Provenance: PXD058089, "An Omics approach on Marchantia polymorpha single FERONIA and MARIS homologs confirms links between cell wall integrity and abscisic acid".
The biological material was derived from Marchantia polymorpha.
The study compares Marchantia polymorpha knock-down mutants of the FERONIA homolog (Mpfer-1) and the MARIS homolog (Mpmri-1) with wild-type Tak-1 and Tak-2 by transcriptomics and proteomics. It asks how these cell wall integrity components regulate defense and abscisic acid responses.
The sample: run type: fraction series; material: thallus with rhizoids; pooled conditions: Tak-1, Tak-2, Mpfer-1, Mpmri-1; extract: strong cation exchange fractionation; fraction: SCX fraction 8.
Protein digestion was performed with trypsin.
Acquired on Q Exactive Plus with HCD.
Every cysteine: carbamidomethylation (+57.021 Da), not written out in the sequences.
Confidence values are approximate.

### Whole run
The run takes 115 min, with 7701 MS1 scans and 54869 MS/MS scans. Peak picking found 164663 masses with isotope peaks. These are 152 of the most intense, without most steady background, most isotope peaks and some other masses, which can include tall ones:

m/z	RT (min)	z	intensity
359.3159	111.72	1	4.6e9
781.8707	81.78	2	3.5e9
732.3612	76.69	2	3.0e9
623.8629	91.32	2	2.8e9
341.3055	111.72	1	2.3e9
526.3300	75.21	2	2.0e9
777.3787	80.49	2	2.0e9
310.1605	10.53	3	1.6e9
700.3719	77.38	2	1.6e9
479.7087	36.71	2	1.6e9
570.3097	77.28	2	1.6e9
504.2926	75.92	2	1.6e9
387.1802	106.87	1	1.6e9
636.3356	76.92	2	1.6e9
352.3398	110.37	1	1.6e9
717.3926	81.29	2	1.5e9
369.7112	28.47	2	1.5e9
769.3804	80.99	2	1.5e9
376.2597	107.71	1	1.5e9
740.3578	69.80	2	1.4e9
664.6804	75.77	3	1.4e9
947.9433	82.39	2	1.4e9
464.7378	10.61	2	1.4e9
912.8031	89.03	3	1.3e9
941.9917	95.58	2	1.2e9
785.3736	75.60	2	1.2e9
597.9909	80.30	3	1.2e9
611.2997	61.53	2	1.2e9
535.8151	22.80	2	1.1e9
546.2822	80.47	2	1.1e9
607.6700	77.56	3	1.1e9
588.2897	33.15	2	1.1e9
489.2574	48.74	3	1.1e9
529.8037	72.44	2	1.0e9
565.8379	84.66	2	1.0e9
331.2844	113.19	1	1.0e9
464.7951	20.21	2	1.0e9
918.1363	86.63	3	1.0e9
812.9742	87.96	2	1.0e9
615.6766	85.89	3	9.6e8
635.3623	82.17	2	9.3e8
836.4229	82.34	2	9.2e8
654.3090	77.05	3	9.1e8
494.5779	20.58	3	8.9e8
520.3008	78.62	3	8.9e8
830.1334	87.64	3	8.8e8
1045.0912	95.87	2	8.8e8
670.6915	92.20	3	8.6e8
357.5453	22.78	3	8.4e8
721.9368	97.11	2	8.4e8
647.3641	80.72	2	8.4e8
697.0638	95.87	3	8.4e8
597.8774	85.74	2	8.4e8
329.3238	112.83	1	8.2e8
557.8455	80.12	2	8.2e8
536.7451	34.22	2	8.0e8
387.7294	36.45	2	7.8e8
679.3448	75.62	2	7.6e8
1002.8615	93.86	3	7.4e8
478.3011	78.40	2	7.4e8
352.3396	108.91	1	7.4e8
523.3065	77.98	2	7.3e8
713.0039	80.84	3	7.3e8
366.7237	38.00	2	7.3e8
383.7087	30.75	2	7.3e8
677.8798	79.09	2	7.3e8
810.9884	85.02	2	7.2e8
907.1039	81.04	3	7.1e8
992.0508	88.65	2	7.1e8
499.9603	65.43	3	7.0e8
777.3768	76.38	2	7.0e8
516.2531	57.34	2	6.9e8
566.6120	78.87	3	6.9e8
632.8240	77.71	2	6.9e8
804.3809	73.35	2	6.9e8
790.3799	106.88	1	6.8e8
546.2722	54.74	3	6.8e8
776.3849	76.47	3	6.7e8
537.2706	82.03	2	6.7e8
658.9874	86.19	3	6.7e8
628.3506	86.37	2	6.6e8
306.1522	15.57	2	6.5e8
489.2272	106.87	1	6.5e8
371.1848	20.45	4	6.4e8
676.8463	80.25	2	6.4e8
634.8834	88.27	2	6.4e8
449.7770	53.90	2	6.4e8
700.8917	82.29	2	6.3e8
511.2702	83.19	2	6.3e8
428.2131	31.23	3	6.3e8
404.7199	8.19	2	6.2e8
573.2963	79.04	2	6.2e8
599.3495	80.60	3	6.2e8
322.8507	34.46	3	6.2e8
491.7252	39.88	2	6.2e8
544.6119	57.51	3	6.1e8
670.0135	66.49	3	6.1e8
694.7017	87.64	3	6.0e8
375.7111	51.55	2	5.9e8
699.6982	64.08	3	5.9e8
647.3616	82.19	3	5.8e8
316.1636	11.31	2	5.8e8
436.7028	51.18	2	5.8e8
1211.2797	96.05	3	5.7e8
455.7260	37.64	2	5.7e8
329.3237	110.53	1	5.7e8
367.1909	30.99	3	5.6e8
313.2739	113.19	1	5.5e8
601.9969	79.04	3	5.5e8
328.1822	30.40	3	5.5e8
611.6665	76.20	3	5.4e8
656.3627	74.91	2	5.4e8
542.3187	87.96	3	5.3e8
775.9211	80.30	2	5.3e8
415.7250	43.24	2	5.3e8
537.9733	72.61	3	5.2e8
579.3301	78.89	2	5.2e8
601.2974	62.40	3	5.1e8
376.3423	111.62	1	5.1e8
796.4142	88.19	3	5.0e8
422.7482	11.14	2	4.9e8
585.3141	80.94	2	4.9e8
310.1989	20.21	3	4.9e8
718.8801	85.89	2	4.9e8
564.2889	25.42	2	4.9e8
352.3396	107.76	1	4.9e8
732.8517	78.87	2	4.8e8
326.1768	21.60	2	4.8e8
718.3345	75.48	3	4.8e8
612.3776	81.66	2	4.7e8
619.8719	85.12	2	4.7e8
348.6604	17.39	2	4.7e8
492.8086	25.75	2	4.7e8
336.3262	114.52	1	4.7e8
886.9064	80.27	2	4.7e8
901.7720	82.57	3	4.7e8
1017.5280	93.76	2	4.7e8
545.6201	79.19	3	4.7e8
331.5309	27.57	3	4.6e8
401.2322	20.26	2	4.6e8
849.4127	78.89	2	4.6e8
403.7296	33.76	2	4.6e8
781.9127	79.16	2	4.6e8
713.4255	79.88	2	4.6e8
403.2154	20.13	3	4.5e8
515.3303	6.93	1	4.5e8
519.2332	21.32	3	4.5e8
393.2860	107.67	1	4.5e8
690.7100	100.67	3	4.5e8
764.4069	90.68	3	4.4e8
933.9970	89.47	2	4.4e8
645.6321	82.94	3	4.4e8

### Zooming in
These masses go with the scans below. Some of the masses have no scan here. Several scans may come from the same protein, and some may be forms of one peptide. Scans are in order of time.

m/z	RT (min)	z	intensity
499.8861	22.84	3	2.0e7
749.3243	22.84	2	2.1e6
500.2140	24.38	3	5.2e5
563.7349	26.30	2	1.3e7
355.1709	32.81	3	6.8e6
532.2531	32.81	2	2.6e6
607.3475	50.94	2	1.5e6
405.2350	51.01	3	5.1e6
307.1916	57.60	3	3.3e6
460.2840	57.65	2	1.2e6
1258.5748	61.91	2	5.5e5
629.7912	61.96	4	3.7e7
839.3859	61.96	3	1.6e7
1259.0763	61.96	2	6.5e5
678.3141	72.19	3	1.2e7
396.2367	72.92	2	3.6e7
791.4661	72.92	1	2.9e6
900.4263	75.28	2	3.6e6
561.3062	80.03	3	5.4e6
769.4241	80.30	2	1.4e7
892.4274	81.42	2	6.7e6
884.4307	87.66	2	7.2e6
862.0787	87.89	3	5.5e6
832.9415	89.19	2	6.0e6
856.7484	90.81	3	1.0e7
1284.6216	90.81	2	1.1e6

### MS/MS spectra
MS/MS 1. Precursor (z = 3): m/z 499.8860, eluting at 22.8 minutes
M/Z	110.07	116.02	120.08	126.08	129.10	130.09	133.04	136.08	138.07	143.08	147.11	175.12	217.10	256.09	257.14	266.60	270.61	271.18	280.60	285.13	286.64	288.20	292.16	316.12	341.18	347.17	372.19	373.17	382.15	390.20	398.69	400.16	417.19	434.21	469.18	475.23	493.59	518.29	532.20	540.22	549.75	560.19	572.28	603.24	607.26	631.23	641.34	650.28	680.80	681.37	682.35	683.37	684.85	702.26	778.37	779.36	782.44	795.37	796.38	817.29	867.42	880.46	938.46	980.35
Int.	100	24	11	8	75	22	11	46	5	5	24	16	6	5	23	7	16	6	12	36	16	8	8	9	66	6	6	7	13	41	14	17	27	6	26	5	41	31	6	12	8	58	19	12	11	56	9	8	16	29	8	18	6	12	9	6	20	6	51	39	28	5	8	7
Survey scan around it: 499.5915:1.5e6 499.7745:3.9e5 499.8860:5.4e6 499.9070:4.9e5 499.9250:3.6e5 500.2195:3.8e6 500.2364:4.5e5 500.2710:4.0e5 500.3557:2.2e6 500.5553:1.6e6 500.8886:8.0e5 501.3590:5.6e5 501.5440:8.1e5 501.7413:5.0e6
Matched peaks: 110.07 imm. H | 120.08 imm. F | 129.10 y1-H2O | 130.09 y1-NH3 | 133.04 imm. C(cam) | 136.08 imm. Y | 143.08 internal-AA | 147.11 y1 | 257.14 a2 | 280.60 b4 2+ | 285.13 b2 | 292.16 internal-YK | 316.12 b5 2+ | 341.18 y5 2+ | 372.19 y3-H2O | 373.17 y3-NH3 | 382.15 b3-H2O | 390.20 y3 | 398.69 y6 2+ | 400.16 b3 | 434.21 y7 2+ | 518.29 y4 | 532.20 a4 | 549.75 y9 2+ | 560.19 b4 | 603.24 b10-NH3 2+ | 607.26 y10 2+ | 631.23 b5 | 680.80 y11 2+ | 702.26 b6 | 778.37 y6-H2O | 779.36 y6-NH3 | 796.38 y6 | 817.29 b7 | 867.42 y7 | 938.46 y8 | 980.35 b8
Assignment: HFDCAADYKNEK
Est. probability: 99%

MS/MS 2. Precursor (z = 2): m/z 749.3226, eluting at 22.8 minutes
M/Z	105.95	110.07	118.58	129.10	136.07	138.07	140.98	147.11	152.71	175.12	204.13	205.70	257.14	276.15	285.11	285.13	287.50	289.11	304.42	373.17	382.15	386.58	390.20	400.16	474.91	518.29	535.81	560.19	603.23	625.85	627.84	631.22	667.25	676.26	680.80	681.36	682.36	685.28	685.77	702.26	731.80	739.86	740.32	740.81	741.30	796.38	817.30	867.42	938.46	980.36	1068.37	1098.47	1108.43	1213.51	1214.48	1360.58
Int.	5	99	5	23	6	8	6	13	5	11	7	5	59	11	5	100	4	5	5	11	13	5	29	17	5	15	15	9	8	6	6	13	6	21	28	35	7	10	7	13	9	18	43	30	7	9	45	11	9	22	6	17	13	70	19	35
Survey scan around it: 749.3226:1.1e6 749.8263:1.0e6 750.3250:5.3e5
Same neutral mass as scan 1, in a different charge state and at about the same time. Recurring here: that scan's b8, y1, y3, y4, y6, y7, y8 and y11 2+.
Matched peaks: 110.07 imm. H | 129.10 y1-H2O | 136.07 imm. Y | 147.11 y1 | 257.14 a2 | 276.15 y2 | 285.13 b2 | 373.17 y3-NH3 | 382.15 b3-H2O | 390.20 y3 | 400.16 b3 | 518.29 y4 | 560.19 b4 | 603.23 b10-NH3 2+ | 631.22 b5 | 676.26 b11 2+ | 680.80 y11 2+ | 681.36 y5 | 702.26 b6 | 740.32 precursor-H2O 2+ | 740.81 precursor-NH3 2+ | 796.38 y6 | 817.30 b7 | 867.42 y7 | 938.46 y8 | 980.36 b8 | 1098.47 y9 | 1213.51 y10 | 1360.58 y11
Assignment: HFDCAADYKNEK
Est. probability: 99%

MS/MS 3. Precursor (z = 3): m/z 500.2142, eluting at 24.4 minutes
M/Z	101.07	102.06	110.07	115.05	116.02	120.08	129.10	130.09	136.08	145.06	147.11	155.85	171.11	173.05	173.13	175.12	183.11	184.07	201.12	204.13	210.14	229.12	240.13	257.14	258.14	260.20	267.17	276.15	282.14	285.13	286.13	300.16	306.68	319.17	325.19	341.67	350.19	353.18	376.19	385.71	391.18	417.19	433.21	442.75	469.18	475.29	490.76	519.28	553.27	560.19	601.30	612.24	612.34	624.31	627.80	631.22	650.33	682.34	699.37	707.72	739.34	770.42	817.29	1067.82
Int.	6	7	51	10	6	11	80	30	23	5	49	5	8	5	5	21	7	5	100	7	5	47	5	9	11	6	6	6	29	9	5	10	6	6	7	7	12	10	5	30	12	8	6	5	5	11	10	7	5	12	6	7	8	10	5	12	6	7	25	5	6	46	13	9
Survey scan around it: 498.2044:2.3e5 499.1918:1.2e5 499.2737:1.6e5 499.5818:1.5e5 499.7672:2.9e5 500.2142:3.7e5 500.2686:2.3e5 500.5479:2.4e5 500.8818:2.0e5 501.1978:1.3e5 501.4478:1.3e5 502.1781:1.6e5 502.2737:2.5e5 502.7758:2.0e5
Against scan 1, this peptide measures about 0.98 Da heavier. The peaks in common include that scan's b2, b4, b5, b7 and y1. Moved by the same mass, divided by the ion's charge: scan 1's y3 to 391.18, y4 to 519.28, y5 2+ to 341.67.
Matched peaks: 102.06 imm. E | 110.07 imm. H | 120.08 imm. F | 129.10 y1-H2O | 130.09 y1-NH3 | 136.08 imm. Y | 147.11 y1 | 257.14 a2 | 258.14 y2-H2O | 276.15 y2 | 285.13 b2 | 341.67 y5 2+ | 391.18 y3 | 519.28 y4 | 560.19 b4 | 612.24 b10 2+ | 631.22 b5 | 682.34 y5 | 817.29 b7
Assignment: HFDCAADYKN(+0.98)EK
Est. probability: 99%

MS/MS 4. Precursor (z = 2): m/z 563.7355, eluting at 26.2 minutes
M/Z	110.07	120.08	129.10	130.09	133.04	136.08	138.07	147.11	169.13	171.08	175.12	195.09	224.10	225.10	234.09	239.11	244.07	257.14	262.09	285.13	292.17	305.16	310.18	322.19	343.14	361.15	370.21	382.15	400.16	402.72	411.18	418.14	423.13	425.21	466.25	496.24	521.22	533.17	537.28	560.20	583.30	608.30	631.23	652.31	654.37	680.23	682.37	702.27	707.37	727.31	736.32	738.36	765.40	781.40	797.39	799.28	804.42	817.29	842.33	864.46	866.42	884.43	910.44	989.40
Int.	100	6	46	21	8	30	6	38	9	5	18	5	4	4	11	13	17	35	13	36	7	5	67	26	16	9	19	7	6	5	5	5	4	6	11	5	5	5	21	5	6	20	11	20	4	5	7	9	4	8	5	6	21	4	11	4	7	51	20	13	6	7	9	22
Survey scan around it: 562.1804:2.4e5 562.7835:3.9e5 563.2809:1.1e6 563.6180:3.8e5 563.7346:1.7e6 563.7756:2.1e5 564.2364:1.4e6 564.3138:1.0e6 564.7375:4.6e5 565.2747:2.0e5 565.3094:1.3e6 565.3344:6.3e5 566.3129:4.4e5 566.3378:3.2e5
Compared with scan 2, this peptide measures about 371.17 Da lighter. Recurring here: scan 2's b2, b3, b4, b5, b6, b7 and y1. Moved by the same mass: scan 2's y6 to 425.21 (y3 here), y7 to 496.24 (y4 here), y9 to 727.31 (y6 here), y10 to 842.33 (y7 here), y11 to 989.40 (y8 here).
Matched peaks: 110.07 imm. H | 120.08 imm. F | 129.10 y1-H2O | 130.09 y1-NH3 | 133.04 imm. C(cam) | 136.08 imm. Y | 147.11 y1 | 257.14 a2 | 285.13 b2 | 292.17 y2-H2O | 310.18 y2 | 382.15 b3-H2O | 400.16 b3 | 418.14 internal-DCAA | 423.13 internal-FDC | 425.21 y3 | 496.24 y4 | 560.20 b4 | 631.23 b5 | 702.27 b6 | 727.31 y6 | 799.28 b7-H2O | 817.29 b7 | 842.33 y7 | 989.40 y8
Assignment: HFDCAADYK
Est. probability: 99%

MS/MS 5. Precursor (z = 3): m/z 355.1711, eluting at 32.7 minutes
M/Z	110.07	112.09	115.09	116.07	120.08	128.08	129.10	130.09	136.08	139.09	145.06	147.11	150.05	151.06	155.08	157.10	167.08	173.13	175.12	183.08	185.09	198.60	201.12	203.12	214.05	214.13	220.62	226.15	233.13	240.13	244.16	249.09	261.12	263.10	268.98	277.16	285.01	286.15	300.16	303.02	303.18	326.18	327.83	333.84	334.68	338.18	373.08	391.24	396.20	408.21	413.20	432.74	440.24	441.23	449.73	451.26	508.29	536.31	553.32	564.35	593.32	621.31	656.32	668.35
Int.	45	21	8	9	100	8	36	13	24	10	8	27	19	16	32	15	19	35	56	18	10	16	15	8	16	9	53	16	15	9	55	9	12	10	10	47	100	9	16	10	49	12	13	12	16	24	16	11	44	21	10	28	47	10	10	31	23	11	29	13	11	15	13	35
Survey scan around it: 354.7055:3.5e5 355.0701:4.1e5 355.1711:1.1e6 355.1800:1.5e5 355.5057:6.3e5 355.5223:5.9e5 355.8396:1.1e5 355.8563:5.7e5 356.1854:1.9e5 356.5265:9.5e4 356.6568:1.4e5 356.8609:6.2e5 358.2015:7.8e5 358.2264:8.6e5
Matched peaks: 110.07 imm. H | 112.09 imm. R-NH3 | 120.08 imm. F | 175.12 y1 | 185.09 b2-CH4SO | 220.62 y3 2+ | 249.09 b2 | 277.16 y4 2+ | 286.15 y2-NH3 | 303.18 y2 | 333.84 precursor-CH4SO 3+ | 334.68 y5 2+ | 408.21 y6 2+ | 440.24 y3 | 553.32 y4 | 668.35 y5
Assignment: TM(+15.99)FDLHQR
Est. probability: 99%

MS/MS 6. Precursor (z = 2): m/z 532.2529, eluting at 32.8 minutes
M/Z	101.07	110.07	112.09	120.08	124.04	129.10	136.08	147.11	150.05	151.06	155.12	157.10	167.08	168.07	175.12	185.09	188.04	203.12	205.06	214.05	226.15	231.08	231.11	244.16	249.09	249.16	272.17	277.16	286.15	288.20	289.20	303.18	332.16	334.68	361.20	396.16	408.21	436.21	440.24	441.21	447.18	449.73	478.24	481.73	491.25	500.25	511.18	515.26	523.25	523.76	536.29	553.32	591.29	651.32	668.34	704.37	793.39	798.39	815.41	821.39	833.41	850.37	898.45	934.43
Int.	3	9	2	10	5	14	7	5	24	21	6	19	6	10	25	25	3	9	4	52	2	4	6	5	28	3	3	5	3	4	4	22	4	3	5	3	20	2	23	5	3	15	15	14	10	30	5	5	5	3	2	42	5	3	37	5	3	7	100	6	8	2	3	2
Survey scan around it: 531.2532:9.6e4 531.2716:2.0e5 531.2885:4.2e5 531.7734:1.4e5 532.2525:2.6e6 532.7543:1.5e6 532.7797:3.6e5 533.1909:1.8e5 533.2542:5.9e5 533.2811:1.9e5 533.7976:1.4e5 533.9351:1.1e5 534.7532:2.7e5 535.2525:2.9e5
Same neutral mass as scan 5, in a different charge state and at about the same time. The peaks in common include scan 5's y1, y2, y3, y4, y4 2+, y5, y5 2+ and y6 2+.
Matched peaks: 101.07 imm. Q | 110.07 imm. H | 112.09 imm. R-NH3 | 120.08 imm. F | 175.12 y1 | 185.09 b2-CH4SO | 231.08 b2-H2O | 249.09 b2 | 277.16 y4 2+ | 286.15 y2-NH3 | 303.18 y2 | 332.16 b3-CH4SO | 334.68 y5 2+ | 396.16 b3 | 408.21 y6 2+ | 440.24 y3 | 447.18 b4-CH4SO | 449.73 y7-CH4SO 2+ | 481.73 y7 2+ | 500.25 precursor-CH4SO 2+ | 511.18 b4 | 523.25 precursor-H2O 2+ | 536.29 y4-NH3 | 553.32 y4 | 651.32 y5-NH3 | 668.34 y5 | 798.39 y6-NH3 | 815.41 y6 | 898.45 y7-CH4SO
Assignment: TM(+15.99)FDLHQR
Est. probability: 99%

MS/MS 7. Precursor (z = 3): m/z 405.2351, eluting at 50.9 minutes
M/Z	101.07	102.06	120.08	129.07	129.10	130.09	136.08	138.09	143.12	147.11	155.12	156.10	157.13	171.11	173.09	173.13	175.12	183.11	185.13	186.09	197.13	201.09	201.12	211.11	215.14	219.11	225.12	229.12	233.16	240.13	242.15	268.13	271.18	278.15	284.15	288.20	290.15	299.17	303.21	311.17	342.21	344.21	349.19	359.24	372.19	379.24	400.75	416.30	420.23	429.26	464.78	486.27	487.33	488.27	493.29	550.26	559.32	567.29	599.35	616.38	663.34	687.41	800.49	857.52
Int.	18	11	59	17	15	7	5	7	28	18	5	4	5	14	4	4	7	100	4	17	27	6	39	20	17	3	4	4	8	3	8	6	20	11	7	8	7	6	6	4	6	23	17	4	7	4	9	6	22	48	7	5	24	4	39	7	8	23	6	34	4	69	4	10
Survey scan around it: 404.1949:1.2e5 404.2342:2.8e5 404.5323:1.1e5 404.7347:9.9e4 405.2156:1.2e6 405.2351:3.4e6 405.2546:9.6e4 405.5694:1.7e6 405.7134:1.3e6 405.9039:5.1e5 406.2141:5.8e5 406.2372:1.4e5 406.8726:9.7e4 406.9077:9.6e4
Matched peaks: 101.07 internal-GA-CO | 102.06 a1 | 129.07 internal-GA | 129.10 y1-H2O | 130.09 y1-NH3 | 143.12 internal-GL-CO | 147.11 y1 | 157.13 internal-LA-CO | 171.11 internal-GL | 173.09 internal-AE-CO | 185.13 internal-LA | 186.09 internal-GAG | 201.09 internal-AE | 201.12 a2 | 211.11 b2-H2O | 229.12 b2 | 242.15 internal-AGL | 268.13 b3-H2O | 299.17 internal-GAGL | 303.21 y2 | 344.21 y6 2+ | 400.75 y7 2+ | 416.30 y3 | 429.26 y8 2+ | 464.78 y9 2+ | 487.33 y4 | 493.29 y10 2+ | 599.35 y5-NH3 | 616.38 y5 | 687.41 y6 | 800.49 y7 | 857.52 y8
Assignment: EVGAGLAEAIRK
Est. probability: 99%

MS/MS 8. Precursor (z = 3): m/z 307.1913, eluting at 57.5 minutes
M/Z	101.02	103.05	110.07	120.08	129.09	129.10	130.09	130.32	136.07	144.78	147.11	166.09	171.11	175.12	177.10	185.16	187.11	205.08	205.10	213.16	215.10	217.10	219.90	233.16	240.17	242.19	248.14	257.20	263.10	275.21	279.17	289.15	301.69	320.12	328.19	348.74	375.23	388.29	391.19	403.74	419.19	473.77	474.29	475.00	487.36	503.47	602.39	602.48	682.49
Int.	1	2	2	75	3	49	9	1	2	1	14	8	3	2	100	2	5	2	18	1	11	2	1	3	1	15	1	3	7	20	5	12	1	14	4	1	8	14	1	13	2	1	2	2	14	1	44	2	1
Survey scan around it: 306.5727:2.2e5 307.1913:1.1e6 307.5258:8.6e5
Matched peaks: 120.08 imm. F | 129.10 y1-H2O | 130.09 y1-NH3 | 147.11 y1 | 171.11 b2 | 177.10 internal-GF-CO | 185.16 internal-VL-CO | 187.11 internal-DV-CO | 205.10 internal-GF | 213.16 internal-VL | 215.10 internal-DV | 242.19 internal-LK | 257.20 y2-H2O | 263.10 internal-FD | 275.21 y2 | 301.69 y5 2+ | 320.12 internal-GFD | 328.19 internal-DVL | 375.23 y6 2+ | 388.29 y3 | 403.74 y7 2+ | 419.19 internal-GFDV | 487.36 y4 | 602.39 y5
Assignment: IGFDVLKK
Est. probability: 99%

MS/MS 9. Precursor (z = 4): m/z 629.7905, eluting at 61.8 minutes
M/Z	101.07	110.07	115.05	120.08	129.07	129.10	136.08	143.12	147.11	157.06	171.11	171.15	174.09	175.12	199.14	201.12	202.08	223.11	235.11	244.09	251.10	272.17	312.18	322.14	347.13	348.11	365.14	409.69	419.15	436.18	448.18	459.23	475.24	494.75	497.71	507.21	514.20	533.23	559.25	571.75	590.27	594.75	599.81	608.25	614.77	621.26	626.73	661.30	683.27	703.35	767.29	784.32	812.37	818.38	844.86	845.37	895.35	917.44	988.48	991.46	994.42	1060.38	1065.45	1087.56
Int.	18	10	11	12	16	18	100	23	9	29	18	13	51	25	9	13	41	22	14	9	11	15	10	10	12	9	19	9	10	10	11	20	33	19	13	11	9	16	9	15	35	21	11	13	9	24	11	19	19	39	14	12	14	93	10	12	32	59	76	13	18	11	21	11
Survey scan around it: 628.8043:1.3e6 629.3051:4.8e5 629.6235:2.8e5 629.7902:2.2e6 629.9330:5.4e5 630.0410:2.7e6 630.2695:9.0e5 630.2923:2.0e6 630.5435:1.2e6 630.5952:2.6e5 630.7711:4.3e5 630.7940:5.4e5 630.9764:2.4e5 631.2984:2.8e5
Matched peaks: 101.07 imm. Q | 110.07 imm. H | 136.08 imm. Y | 143.12 internal-AV-CO | 171.11 internal-AV | 174.09 a2 | 175.12 y1 | 202.08 b2 | 223.11 internal-SY-CO | 235.11 internal-YA | 244.09 internal-NE | 251.10 internal-SY | 312.18 y2 | 322.14 internal-SYA | 347.13 b3-H2O | 365.14 b3 | 409.69 y6 2+ | 419.15 b4-NH3 | 436.18 b4 | 459.23 y7 2+ | 475.24 y3 | 494.75 y8 2+ | 507.21 internal-DIDY | 590.27 y4 | 661.30 y17 3+ | 703.35 y5 | 818.38 y6 | 917.44 y7 | 988.48 y8 | 991.46 y17 2+ | 1087.56 y9
Assignment: NSYAVPHNESSDQVAVDIDYHR
Est. probability: 99%

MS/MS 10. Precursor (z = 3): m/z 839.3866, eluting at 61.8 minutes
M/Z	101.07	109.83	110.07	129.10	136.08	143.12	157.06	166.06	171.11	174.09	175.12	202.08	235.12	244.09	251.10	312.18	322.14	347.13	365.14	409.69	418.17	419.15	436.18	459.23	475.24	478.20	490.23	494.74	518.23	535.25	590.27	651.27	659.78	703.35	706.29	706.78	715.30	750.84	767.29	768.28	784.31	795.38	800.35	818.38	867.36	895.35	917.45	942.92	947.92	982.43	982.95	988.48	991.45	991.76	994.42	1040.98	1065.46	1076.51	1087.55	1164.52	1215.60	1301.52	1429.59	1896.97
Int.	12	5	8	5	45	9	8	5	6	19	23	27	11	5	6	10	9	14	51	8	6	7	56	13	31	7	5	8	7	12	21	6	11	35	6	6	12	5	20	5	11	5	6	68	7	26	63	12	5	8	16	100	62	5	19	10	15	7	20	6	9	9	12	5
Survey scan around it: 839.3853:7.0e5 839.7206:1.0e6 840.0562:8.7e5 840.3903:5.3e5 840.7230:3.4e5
The same neutral mass as scan 9, at another charge and at about the same time. Recurring here: that scan's y6, y6 2+, y7, y7 2+, y8, y8 2+, y9 and y17 2+.
Matched peaks: 101.07 imm. Q | 110.07 imm. H | 136.08 imm. Y | 143.12 internal-AV-CO | 171.11 internal-AV | 174.09 a2 | 175.12 y1 | 202.08 b2 | 235.12 internal-PH | 244.09 internal-NE | 251.10 internal-SY | 312.18 y2 | 322.14 internal-SYA | 347.13 b3-H2O | 365.14 b3 | 409.69 y6 2+ | 418.17 b4-H2O | 419.15 b4-NH3 | 436.18 b4 | 459.23 y7 2+ | 475.24 y3 | 478.20 internal-PHNE | 494.74 y8 2+ | 518.23 b5-NH3 | 535.25 b5 | 590.27 y4 | 651.27 b12 2+ | 703.35 y5 | 706.29 b13-H2O 2+ | 706.78 b13-NH3 2+ | 715.30 b13 2+ | 800.35 b15 2+ | 818.38 y6 | 917.45 y7 | 942.92 y16 2+ | 988.48 y8 | 991.45 y17 2+ | 1040.98 y18 2+ | 1076.51 y19 2+ | 1087.55 y9 | 1215.60 y10 | 1429.59 b13
Assignment: NSYAVPHNESSDQVAVDIDYHR
Est. probability: 99%

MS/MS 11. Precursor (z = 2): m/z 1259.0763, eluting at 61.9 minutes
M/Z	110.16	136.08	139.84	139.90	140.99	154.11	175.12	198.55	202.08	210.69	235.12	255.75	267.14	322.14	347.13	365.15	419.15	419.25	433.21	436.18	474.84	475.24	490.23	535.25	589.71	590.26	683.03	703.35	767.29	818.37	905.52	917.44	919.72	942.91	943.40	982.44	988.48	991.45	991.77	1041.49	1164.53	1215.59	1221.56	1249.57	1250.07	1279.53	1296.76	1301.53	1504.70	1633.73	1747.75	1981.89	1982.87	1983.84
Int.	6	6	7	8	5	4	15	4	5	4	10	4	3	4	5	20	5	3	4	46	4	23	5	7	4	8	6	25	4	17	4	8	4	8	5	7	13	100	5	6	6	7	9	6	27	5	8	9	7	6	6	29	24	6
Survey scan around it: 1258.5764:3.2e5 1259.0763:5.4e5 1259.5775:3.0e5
Matched peaks: 136.08 imm. Y | 175.12 y1 | 202.08 b2 | 235.12 internal-PH | 322.14 internal-SYA | 347.13 b3-H2O | 365.15 b3 | 419.15 b4-NH3 | 436.18 b4 | 475.24 y3 | 535.25 b5 | 590.26 y4 | 703.35 y5 | 818.37 y6 | 917.44 y7 | 942.91 y16 2+ | 982.44 y17-H2O 2+ | 988.48 y8 | 991.45 y17 2+ | 1215.59 y10 | 1249.57 precursor-H2O 2+ | 1250.07 precursor-NH3 2+ | 1301.53 b12 | 1504.70 y13 | 1633.73 y14 | 1747.75 y15 | 1981.89 y17
Assignment: NSYAVPHNESSDQVAVDIDYHR picked at isotope +1
Est. probability: 99%

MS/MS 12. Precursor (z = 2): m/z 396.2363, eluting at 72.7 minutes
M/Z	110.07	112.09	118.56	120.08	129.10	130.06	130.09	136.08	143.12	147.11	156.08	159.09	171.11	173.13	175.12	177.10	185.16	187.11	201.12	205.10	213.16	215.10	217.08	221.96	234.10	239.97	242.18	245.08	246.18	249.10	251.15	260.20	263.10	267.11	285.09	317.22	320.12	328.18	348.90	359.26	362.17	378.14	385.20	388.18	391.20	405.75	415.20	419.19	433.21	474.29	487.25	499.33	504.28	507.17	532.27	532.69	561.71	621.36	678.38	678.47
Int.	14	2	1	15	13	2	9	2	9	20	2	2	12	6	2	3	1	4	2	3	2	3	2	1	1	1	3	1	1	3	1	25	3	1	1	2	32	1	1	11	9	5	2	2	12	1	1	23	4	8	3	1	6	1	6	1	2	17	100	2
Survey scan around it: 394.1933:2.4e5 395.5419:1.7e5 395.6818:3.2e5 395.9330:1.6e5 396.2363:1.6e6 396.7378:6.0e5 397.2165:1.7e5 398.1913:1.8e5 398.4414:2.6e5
Against scan 8, the neutral mass is about 128.09 Da lighter. Shared peaks include scan 8's b2 and y1. Moved by the same mass: that scan's y3 to 260.20 (y2 here), y4 to 359.26 (y3 here), y5 to 474.29 (y4 here).
Matched peaks: 120.08 imm. F | 129.10 y1-H2O | 130.09 y1-NH3 | 143.12 a2 | 147.11 y1 | 171.11 b2 | 177.10 internal-GF-CO | 185.16 internal-VL-CO | 187.11 internal-DV-CO | 205.10 internal-GF | 213.16 internal-VL | 215.10 internal-DV | 242.18 y2-H2O | 260.20 y2 | 263.10 internal-FD | 320.12 internal-GFD | 328.18 internal-DVL | 359.26 y3 | 362.17 internal-FDV | 415.20 b4-H2O | 419.19 internal-GFDV | 433.21 b4 | 474.29 y4 | 504.28 a5 | 532.27 b5 | 621.36 y5 | 678.38 y6
Assignment: IGFDVLK
Est. probability: 99%

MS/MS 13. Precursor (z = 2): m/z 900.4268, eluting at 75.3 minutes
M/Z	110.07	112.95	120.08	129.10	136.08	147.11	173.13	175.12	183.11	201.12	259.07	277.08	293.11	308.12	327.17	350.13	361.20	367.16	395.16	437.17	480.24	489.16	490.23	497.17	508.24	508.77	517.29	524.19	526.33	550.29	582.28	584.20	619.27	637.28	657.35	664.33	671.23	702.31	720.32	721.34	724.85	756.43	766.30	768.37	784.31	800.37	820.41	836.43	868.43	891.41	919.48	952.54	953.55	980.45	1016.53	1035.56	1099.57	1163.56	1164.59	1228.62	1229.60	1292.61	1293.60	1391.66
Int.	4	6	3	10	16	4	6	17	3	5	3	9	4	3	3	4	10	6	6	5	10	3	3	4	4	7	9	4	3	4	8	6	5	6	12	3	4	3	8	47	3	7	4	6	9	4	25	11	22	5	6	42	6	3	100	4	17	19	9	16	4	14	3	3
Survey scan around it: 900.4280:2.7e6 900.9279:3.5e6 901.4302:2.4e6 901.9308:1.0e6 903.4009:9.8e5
Matched peaks: 136.08 imm. Y | 173.13 a2 | 175.12 y1 | 183.11 b2-H2O | 201.12 b2 | 259.07 internal-EM(+15.99)-H2O | 277.08 internal-EM(+15.99) | 293.11 internal-YE | 308.12 internal-SGY | 327.17 b4-H2O | 350.13 internal-GYE | 361.20 y2 | 395.16 internal-SSGY | 437.17 internal-SGYE | 480.24 a5 | 490.23 b5-H2O | 497.17 internal-GYEM(+15.99) | 508.24 b5 | 508.77 y9 2+ | 517.29 y4 | 550.29 y10-CH4SO 2+ | 582.28 y10 2+ | 619.27 b6-H2O | 637.28 b6 | 657.35 y6-CH4SO | 664.33 y5 | 720.32 b7-CH4SO | 721.34 y6 | 766.30 b7-H2O | 768.37 y14-CH4SO 2+ | 784.31 b7 | 800.37 y14 2+ | 820.41 y7 | 868.43 precursor-CH4SO 2+ | 891.41 precursor-H2O 2+ | 919.48 y8 | 952.54 y9-CH4SO | 980.45 b9 | 1016.53 y9 | 1099.57 y10-CH4SO | 1163.56 y10 | 1228.62 y11-CH4SO | 1292.61 y11
Assignment: LSSGYEM(+15.99)PVVGM(+15.99)GVWR
Est. probability: 99%

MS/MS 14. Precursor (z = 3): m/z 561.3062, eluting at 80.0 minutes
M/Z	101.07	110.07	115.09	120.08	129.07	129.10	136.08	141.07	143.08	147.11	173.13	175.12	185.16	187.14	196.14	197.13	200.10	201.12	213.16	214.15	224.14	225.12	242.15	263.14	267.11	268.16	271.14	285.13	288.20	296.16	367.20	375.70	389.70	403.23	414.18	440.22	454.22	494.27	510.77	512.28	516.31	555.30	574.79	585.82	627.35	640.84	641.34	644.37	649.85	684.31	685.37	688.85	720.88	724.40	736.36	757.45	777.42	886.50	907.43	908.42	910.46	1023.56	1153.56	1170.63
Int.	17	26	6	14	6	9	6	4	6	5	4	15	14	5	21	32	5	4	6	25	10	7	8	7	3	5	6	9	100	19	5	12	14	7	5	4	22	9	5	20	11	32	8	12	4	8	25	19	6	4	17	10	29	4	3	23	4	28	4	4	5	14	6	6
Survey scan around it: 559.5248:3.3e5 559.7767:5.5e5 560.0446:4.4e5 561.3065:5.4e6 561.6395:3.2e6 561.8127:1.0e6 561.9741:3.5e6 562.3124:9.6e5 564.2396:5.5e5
Matched peaks: 101.07 a1 | 110.07 imm. H | 115.09 internal-AA-CO | 120.08 imm. F | 143.08 internal-AA | 175.12 y1 | 200.10 internal-AQ | 214.15 a2 | 224.14 b2-H2O | 225.12 b2-NH3 | 242.15 b2 | 267.11 internal-HE | 271.14 internal-AAQ | 285.13 internal-FH | 288.20 y2 | 296.16 b3-NH3 | 367.20 b4-NH3 | 389.70 b7-H2O 2+ | 403.23 y3 | 414.18 internal-FHE | 454.22 b8-H2O 2+ | 494.27 b5-H2O | 510.77 b9-H2O 2+ | 512.28 b5 | 516.31 y4 | 555.30 precursor-H2O 3+ | 574.79 b10-H2O 2+ | 585.82 y9 2+ | 627.35 y5-NH3 | 640.84 y10-H2O 2+ | 641.34 b6-H2O | 644.37 y5 | 649.85 y10 2+ | 685.37 y11 2+ | 688.85 b12-H2O 2+ | 720.88 y12 2+ | 757.45 y6 | 777.42 y13 2+ | 886.50 y7 | 907.43 b8-H2O | 908.42 b8-NH3 | 1023.56 y8 | 1170.63 y9
Assignment: QLAAQFHEIQLDLR
Est. probability: 99%

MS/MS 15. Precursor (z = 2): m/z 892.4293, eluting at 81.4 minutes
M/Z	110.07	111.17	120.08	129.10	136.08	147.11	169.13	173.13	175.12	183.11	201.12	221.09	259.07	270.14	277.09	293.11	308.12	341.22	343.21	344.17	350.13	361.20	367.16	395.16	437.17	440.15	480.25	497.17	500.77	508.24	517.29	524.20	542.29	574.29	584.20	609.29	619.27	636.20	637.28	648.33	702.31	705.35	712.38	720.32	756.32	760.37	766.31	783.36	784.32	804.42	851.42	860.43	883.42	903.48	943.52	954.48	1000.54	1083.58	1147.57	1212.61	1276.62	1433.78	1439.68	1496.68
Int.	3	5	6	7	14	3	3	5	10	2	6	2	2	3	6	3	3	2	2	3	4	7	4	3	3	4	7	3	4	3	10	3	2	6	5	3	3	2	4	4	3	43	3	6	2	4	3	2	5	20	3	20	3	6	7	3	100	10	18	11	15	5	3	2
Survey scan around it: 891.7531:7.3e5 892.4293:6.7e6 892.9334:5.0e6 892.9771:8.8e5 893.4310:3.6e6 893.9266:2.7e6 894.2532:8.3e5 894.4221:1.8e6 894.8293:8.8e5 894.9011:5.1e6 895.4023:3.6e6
Relative to scan 13, the neutral mass is about 15.99 Da lighter. Shared peaks include that scan's b2, b5, b6, b7, y1, y2 and y4. Shifted by that mass: scan 13's y5 to 648.33, y6 to 705.35, y7 to 804.42, y8 to 903.48, y9 to 1000.54.
Matched peaks: 136.08 imm. Y | 173.13 a2 | 175.12 y1 | 183.11 b2-H2O | 201.12 b2 | 221.09 internal-GY | 259.07 internal-EM(+15.99)-H2O | 270.14 b3-H2O | 277.09 internal-EM(+15.99) | 293.11 internal-YE | 308.12 internal-SGY | 344.17 y2-NH3 | 350.13 internal-GYE | 361.20 y2 | 395.16 internal-SSGY | 437.17 internal-SGYE | 440.15 internal-YEM(+15.99) | 480.25 a5 | 497.17 internal-GYEM(+15.99) | 500.77 y9 2+ | 508.24 b5 | 517.29 y4 | 542.29 y10-CH4SO 2+ | 574.29 y10 2+ | 609.29 a6 | 619.27 b6-H2O | 637.28 b6 | 648.33 y5 | 705.35 y6 | 720.32 b7-CH4SO | 756.32 a7 | 766.31 b7-H2O | 783.36 y14-H2O 2+ | 784.32 b7 | 804.42 y7 | 860.43 precursor-CH4SO 2+ | 883.42 precursor-H2O 2+ | 903.48 y8 | 1000.54 y9 | 1083.58 y10-CH4SO | 1147.57 y10 | 1212.61 y11-CH4SO | 1276.62 y11 | 1439.68 y12
Assignment: LSSGYEM(+15.99)PVVGMGVWR
Est. probability: 99%

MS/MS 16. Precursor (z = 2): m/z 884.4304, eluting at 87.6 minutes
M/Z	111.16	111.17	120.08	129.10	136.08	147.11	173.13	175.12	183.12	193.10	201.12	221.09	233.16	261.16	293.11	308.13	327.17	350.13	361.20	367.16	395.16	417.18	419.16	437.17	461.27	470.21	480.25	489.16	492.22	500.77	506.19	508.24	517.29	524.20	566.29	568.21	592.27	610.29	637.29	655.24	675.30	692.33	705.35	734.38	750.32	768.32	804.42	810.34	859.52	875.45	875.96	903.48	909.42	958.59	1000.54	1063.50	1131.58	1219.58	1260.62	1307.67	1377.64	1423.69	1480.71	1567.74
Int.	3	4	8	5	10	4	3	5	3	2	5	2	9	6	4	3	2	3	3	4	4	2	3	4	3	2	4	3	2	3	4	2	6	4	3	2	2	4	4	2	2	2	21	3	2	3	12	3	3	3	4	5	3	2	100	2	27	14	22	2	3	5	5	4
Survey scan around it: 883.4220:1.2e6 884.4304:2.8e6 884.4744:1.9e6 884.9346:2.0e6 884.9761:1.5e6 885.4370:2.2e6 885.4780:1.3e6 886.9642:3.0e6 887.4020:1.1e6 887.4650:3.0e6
Against scan 15, this peptide measures about 16.00 Da lighter. The peaks in common include scan 15's y1, y2, y4, y6, y7, y8, y9 and y9 2+. Moved by the same mass, divided by the ion's charge: that scan's b7 to 768.32, y10 to 1131.58, y10 2+ to 566.29, y11 to 1260.62, y12 to 1423.69.
Matched peaks: 136.08 imm. Y | 173.13 a2 | 175.12 y1 | 183.12 b2-H2O | 201.12 b2 | 293.11 internal-YE | 308.13 internal-SGY | 327.17 b4-H2O | 350.13 internal-GYE | 361.20 y2 | 395.16 internal-SSGY | 437.17 internal-SGYE | 480.25 a5 | 500.77 y9 2+ | 508.24 b5 | 517.29 y4 | 566.29 y10 2+ | 637.29 b6 | 705.35 y6 | 750.32 b7-H2O | 768.32 b7 | 804.42 y7 | 903.48 y8 | 1000.54 y9 | 1063.50 b10 | 1131.58 y10 | 1260.62 y11 | 1423.69 y12 | 1480.71 y13 | 1567.74 y14
Assignment: LSSGYEMPVVGMGVWR
Est. probability: 99%

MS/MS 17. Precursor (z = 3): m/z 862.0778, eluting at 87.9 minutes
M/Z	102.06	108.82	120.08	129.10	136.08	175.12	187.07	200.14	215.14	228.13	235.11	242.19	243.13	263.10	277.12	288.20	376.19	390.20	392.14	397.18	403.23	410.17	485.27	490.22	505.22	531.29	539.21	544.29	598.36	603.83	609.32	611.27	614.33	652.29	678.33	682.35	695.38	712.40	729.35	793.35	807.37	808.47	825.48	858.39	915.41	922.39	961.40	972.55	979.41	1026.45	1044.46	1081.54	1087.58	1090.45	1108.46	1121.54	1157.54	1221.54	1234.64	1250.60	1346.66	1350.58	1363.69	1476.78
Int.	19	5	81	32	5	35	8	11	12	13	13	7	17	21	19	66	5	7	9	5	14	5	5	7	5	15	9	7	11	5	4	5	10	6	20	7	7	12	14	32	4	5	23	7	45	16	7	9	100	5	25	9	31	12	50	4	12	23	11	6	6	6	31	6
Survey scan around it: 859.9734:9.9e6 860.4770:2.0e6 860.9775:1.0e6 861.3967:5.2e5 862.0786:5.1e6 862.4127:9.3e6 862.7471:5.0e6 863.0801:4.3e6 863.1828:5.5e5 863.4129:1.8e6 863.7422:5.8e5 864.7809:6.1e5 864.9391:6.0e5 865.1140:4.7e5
Matched peaks: 102.06 imm. E | 120.08 imm. F | 175.12 y1 | 187.07 internal-EG | 200.14 internal-NL-CO | 215.14 internal-EL-CO | 228.13 internal-NL | 235.11 internal-FD-CO | 242.19 b2 | 243.13 internal-EL | 263.10 internal-FD | 277.12 internal-FE | 288.20 y2 | 376.19 internal-IFD | 390.20 internal-FEL | 392.14 internal-DFE | 397.18 y6 2+ | 403.23 y3 | 410.17 internal-FDF | 485.27 b4 | 490.22 y8 2+ | 505.22 internal-DFEL | 531.29 y4 | 539.21 internal-FDFE | 544.29 b9 2+ | 598.36 b5 | 609.32 b10-NH3 2+ | 611.27 y10 2+ | 614.33 y5-CH4SO | 678.33 y5 | 682.35 b11 2+ | 695.38 b6-NH3 | 712.40 b6 | 729.35 y6-CH4SO | 793.35 y6 | 825.48 b7 | 858.39 y7-CH4SO | 915.41 y8-CH4SO | 922.39 y7 | 961.40 y8-H2O | 972.55 b8 | 979.41 y8 | 1044.46 y9-CH4SO | 1087.58 b9 | 1090.45 y9-H2O | 1108.46 y9 | 1157.54 y10-CH4SO | 1221.54 y10 | 1234.64 b10 | 1346.66 b11-NH3 | 1350.58 y11 | 1363.69 b11 | 1476.78 b12
Assignment: LKENLNIFDFELEGEDM(+15.99)QDIR
Est. probability: 99%

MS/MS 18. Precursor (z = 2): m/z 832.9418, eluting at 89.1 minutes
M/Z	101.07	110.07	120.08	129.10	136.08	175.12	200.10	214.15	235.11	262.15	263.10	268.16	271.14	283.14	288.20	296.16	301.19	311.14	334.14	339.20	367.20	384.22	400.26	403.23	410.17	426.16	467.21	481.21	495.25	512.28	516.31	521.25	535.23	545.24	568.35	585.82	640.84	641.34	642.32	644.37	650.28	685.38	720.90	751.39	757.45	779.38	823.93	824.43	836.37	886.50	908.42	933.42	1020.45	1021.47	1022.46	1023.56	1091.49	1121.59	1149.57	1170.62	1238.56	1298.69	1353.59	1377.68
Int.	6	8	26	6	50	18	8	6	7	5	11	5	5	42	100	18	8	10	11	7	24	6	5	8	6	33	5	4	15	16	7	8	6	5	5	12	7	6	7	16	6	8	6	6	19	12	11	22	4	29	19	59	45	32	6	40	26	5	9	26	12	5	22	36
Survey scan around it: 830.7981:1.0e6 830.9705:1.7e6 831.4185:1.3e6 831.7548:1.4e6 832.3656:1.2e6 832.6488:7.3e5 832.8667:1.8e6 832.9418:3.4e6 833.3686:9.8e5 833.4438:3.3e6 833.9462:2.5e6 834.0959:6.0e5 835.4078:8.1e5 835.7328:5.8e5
Compared with scan 14, this peptide measures about 17.03 Da lighter. The peaks in common include scan 14's y3, y4, y5, y6, y7, y8, y9 and y9 2+. Moved by the same mass: scan 14's b5 to 495.25.
Matched peaks: 101.07 imm. Q | 110.07 imm. H | 120.08 imm. F | 175.12 y1 | 200.10 internal-AQ | 268.16 a3 | 271.14 internal-AAQ | 288.20 y2 | 296.16 b3 | 339.20 a4 | 367.20 b4 | 384.22 internal-LAAQ | 403.23 y3 | 495.25 b5 | 512.28 y8 2+ | 516.31 y4 | 585.82 y9 2+ | 640.84 y10-H2O 2+ | 641.34 y10-NH3 2+ | 642.32 b6 | 644.37 y5 | 751.39 a7 | 757.45 y6 | 779.38 b7 | 823.93 precursor-H2O 2+ | 824.43 precursor-NH3 2+ | 886.50 y7 | 908.42 b8 | 1023.56 y8 | 1149.57 b10 | 1170.62 y9 | 1298.69 y10 | 1377.68 b12
Assignment: (-17.03)-QLAAQFHEIQLDLR
Est. probability: 99%
Likely interfering peptide: YFDFASPWEQMSR/2 at m/z 832.36, with 262.15 y2 | 311.14 b2 | 426.16 b3 | 836.37 y6 | 933.42 y7 | 1020.45 y8 | 1091.49 y9 | 1238.56 y10 | 1353.59 y11

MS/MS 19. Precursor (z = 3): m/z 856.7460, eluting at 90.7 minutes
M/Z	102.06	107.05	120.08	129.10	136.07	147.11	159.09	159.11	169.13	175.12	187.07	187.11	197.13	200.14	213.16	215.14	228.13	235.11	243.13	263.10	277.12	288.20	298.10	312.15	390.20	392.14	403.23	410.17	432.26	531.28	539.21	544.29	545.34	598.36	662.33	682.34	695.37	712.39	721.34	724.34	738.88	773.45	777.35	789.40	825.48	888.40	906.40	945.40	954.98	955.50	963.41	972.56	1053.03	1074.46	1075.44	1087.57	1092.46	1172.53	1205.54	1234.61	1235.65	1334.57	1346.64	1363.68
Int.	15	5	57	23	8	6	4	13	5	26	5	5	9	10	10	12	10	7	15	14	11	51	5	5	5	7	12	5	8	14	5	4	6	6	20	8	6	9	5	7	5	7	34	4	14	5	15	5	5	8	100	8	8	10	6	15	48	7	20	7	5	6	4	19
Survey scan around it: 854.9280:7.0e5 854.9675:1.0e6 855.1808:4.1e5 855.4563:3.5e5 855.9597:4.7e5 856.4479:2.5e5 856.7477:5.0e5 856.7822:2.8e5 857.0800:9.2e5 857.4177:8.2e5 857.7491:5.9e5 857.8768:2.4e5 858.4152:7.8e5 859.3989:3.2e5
Against scan 17, this peptide measures about 16.00 Da lighter. The peaks in common include that scan's b9, b9 2+, b11, b11 2+, y1, y2, y3 and y4. Moved by the same mass: that scan's y5 to 662.33, y6 to 777.35, y7 to 906.40, y8 to 963.41, y9 to 1092.46.
Matched peaks: 102.06 imm. E | 120.08 imm. F | 175.12 y1 | 187.07 internal-EG | 200.14 internal-NL-CO | 215.14 internal-EL-CO | 228.13 internal-NL | 235.11 internal-FD-CO | 243.13 internal-EL | 263.10 internal-FD | 277.12 internal-FE | 288.20 y2 | 390.20 internal-FEL | 392.14 internal-DFE | 403.23 y3 | 410.17 internal-FDF | 531.28 y4 | 539.21 internal-FDFE | 544.29 b9 2+ | 598.36 b5 | 662.33 y5 | 682.34 b11 2+ | 695.37 b6-NH3 | 712.39 b6 | 738.88 b12 2+ | 777.35 y6 | 825.48 b7 | 906.40 y7 | 945.40 y8-H2O | 963.41 y8 | 972.56 b8 | 1074.46 y9-H2O | 1075.44 y9-NH3 | 1087.57 b9 | 1092.46 y9 | 1205.54 y10 | 1334.57 y11 | 1363.68 b11
Assignment: LKENLNIFDFELEGEDMQDIR
Est. probability: 98%

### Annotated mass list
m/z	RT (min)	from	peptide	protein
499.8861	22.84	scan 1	HFDCAADYKNEK	NADP-dependent oxidoreductase domain-containing protein (A0A176VSL3)
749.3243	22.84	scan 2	HFDCAADYKNEK	NADP-dependent oxidoreductase domain-containing protein (A0A176VSL3)
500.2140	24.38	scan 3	HFDCAADYKN(+0.98)EK	NADP-dependent oxidoreductase domain-containing protein (A0A176VSL3)
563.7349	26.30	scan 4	HFDCAADYK	NADP-dependent oxidoreductase domain-containing protein (A0A176VSL3)
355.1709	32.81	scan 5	TM(+15.99)FDLHQR	Eukaryotic translation initiation factor 3 subunit F (A0A176VM70)
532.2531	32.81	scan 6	TM(+15.99)FDLHQR	Eukaryotic translation initiation factor 3 subunit F (A0A176VM70)
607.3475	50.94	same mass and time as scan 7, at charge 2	EVGAGLAEAIRK	NADP-dependent oxidoreductase domain-containing protein (A0A176VSL3)
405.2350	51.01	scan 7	EVGAGLAEAIRK	NADP-dependent oxidoreductase domain-containing protein (A0A176VSL3)
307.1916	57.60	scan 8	IGFDVLKK	Eukaryotic translation initiation factor 3 subunit F (A0A176VM70)
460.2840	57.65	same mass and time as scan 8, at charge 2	IGFDVLKK	Eukaryotic translation initiation factor 3 subunit F (A0A176VM70)
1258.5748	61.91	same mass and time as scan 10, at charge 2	NSYAVPHNESSDQVAVDIDYHR	Eukaryotic translation initiation factor 3 subunit F (A0A176VM70)
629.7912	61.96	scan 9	NSYAVPHNESSDQVAVDIDYHR	Eukaryotic translation initiation factor 3 subunit F (A0A176VM70)
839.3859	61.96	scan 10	NSYAVPHNESSDQVAVDIDYHR	Eukaryotic translation initiation factor 3 subunit F (A0A176VM70)
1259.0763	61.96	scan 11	NSYAVPHNESSDQVAVDIDYHR picked at isotope +1	Eukaryotic translation initiation factor 3 subunit F (A0A176VM70)
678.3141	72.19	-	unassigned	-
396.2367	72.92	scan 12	IGFDVLK	Eukaryotic translation initiation factor 3 subunit F (A0A176VM70)
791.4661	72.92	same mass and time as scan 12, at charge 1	IGFDVLK	Eukaryotic translation initiation factor 3 subunit F (A0A176VM70)
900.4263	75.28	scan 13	LSSGYEM(+15.99)PVVGM(+15.99)GVWR	NADP-dependent oxidoreductase domain-containing protein (A0A176VSL3)
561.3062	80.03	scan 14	QLAAQFHEIQLDLR	Eukaryotic translation initiation factor 3 subunit F (A0A176VM70)
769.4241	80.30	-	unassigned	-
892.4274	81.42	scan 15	LSSGYEM(+15.99)PVVGMGVWR	NADP-dependent oxidoreductase domain-containing protein (A0A176VSL3)
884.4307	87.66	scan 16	LSSGYEMPVVGMGVWR	NADP-dependent oxidoreductase domain-containing protein (A0A176VSL3)
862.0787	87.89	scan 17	LKENLNIFDFELEGEDM(+15.99)QDIR	NADP-dependent oxidoreductase domain-containing protein (A0A176VSL3)
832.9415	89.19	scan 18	(-17.03)-QLAAQFHEIQLDLR	Eukaryotic translation initiation factor 3 subunit F (A0A176VM70)
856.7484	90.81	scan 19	LKENLNIFDFELEGEDMQDIR	NADP-dependent oxidoreductase domain-containing protein (A0A176VSL3)
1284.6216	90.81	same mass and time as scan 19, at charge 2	LKENLNIFDFELEGEDMQDIR	NADP-dependent oxidoreductase domain-containing protein (A0A176VSL3)

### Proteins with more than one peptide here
- Scans 1, 2, 3, 4, 7, 13, 15, 16, 17 and 19: 5 peptides of NADP-dependent oxidoreductase domain-containing protein (AXG93_369s1180, A0A176VSL3). These scans cover residues 8-23, 42-65 and 270-290 of its 311 residues.
- Scans 5, 6, 8, 9, 10, 11, 12, 14 and 18: 5 peptides of Eukaryotic translation initiation factor 3 subunit F (AXG93_3719s1290, A0A176VM70). These scans cover residues 61-90, 156-169 and 176-183 of its 285 residues.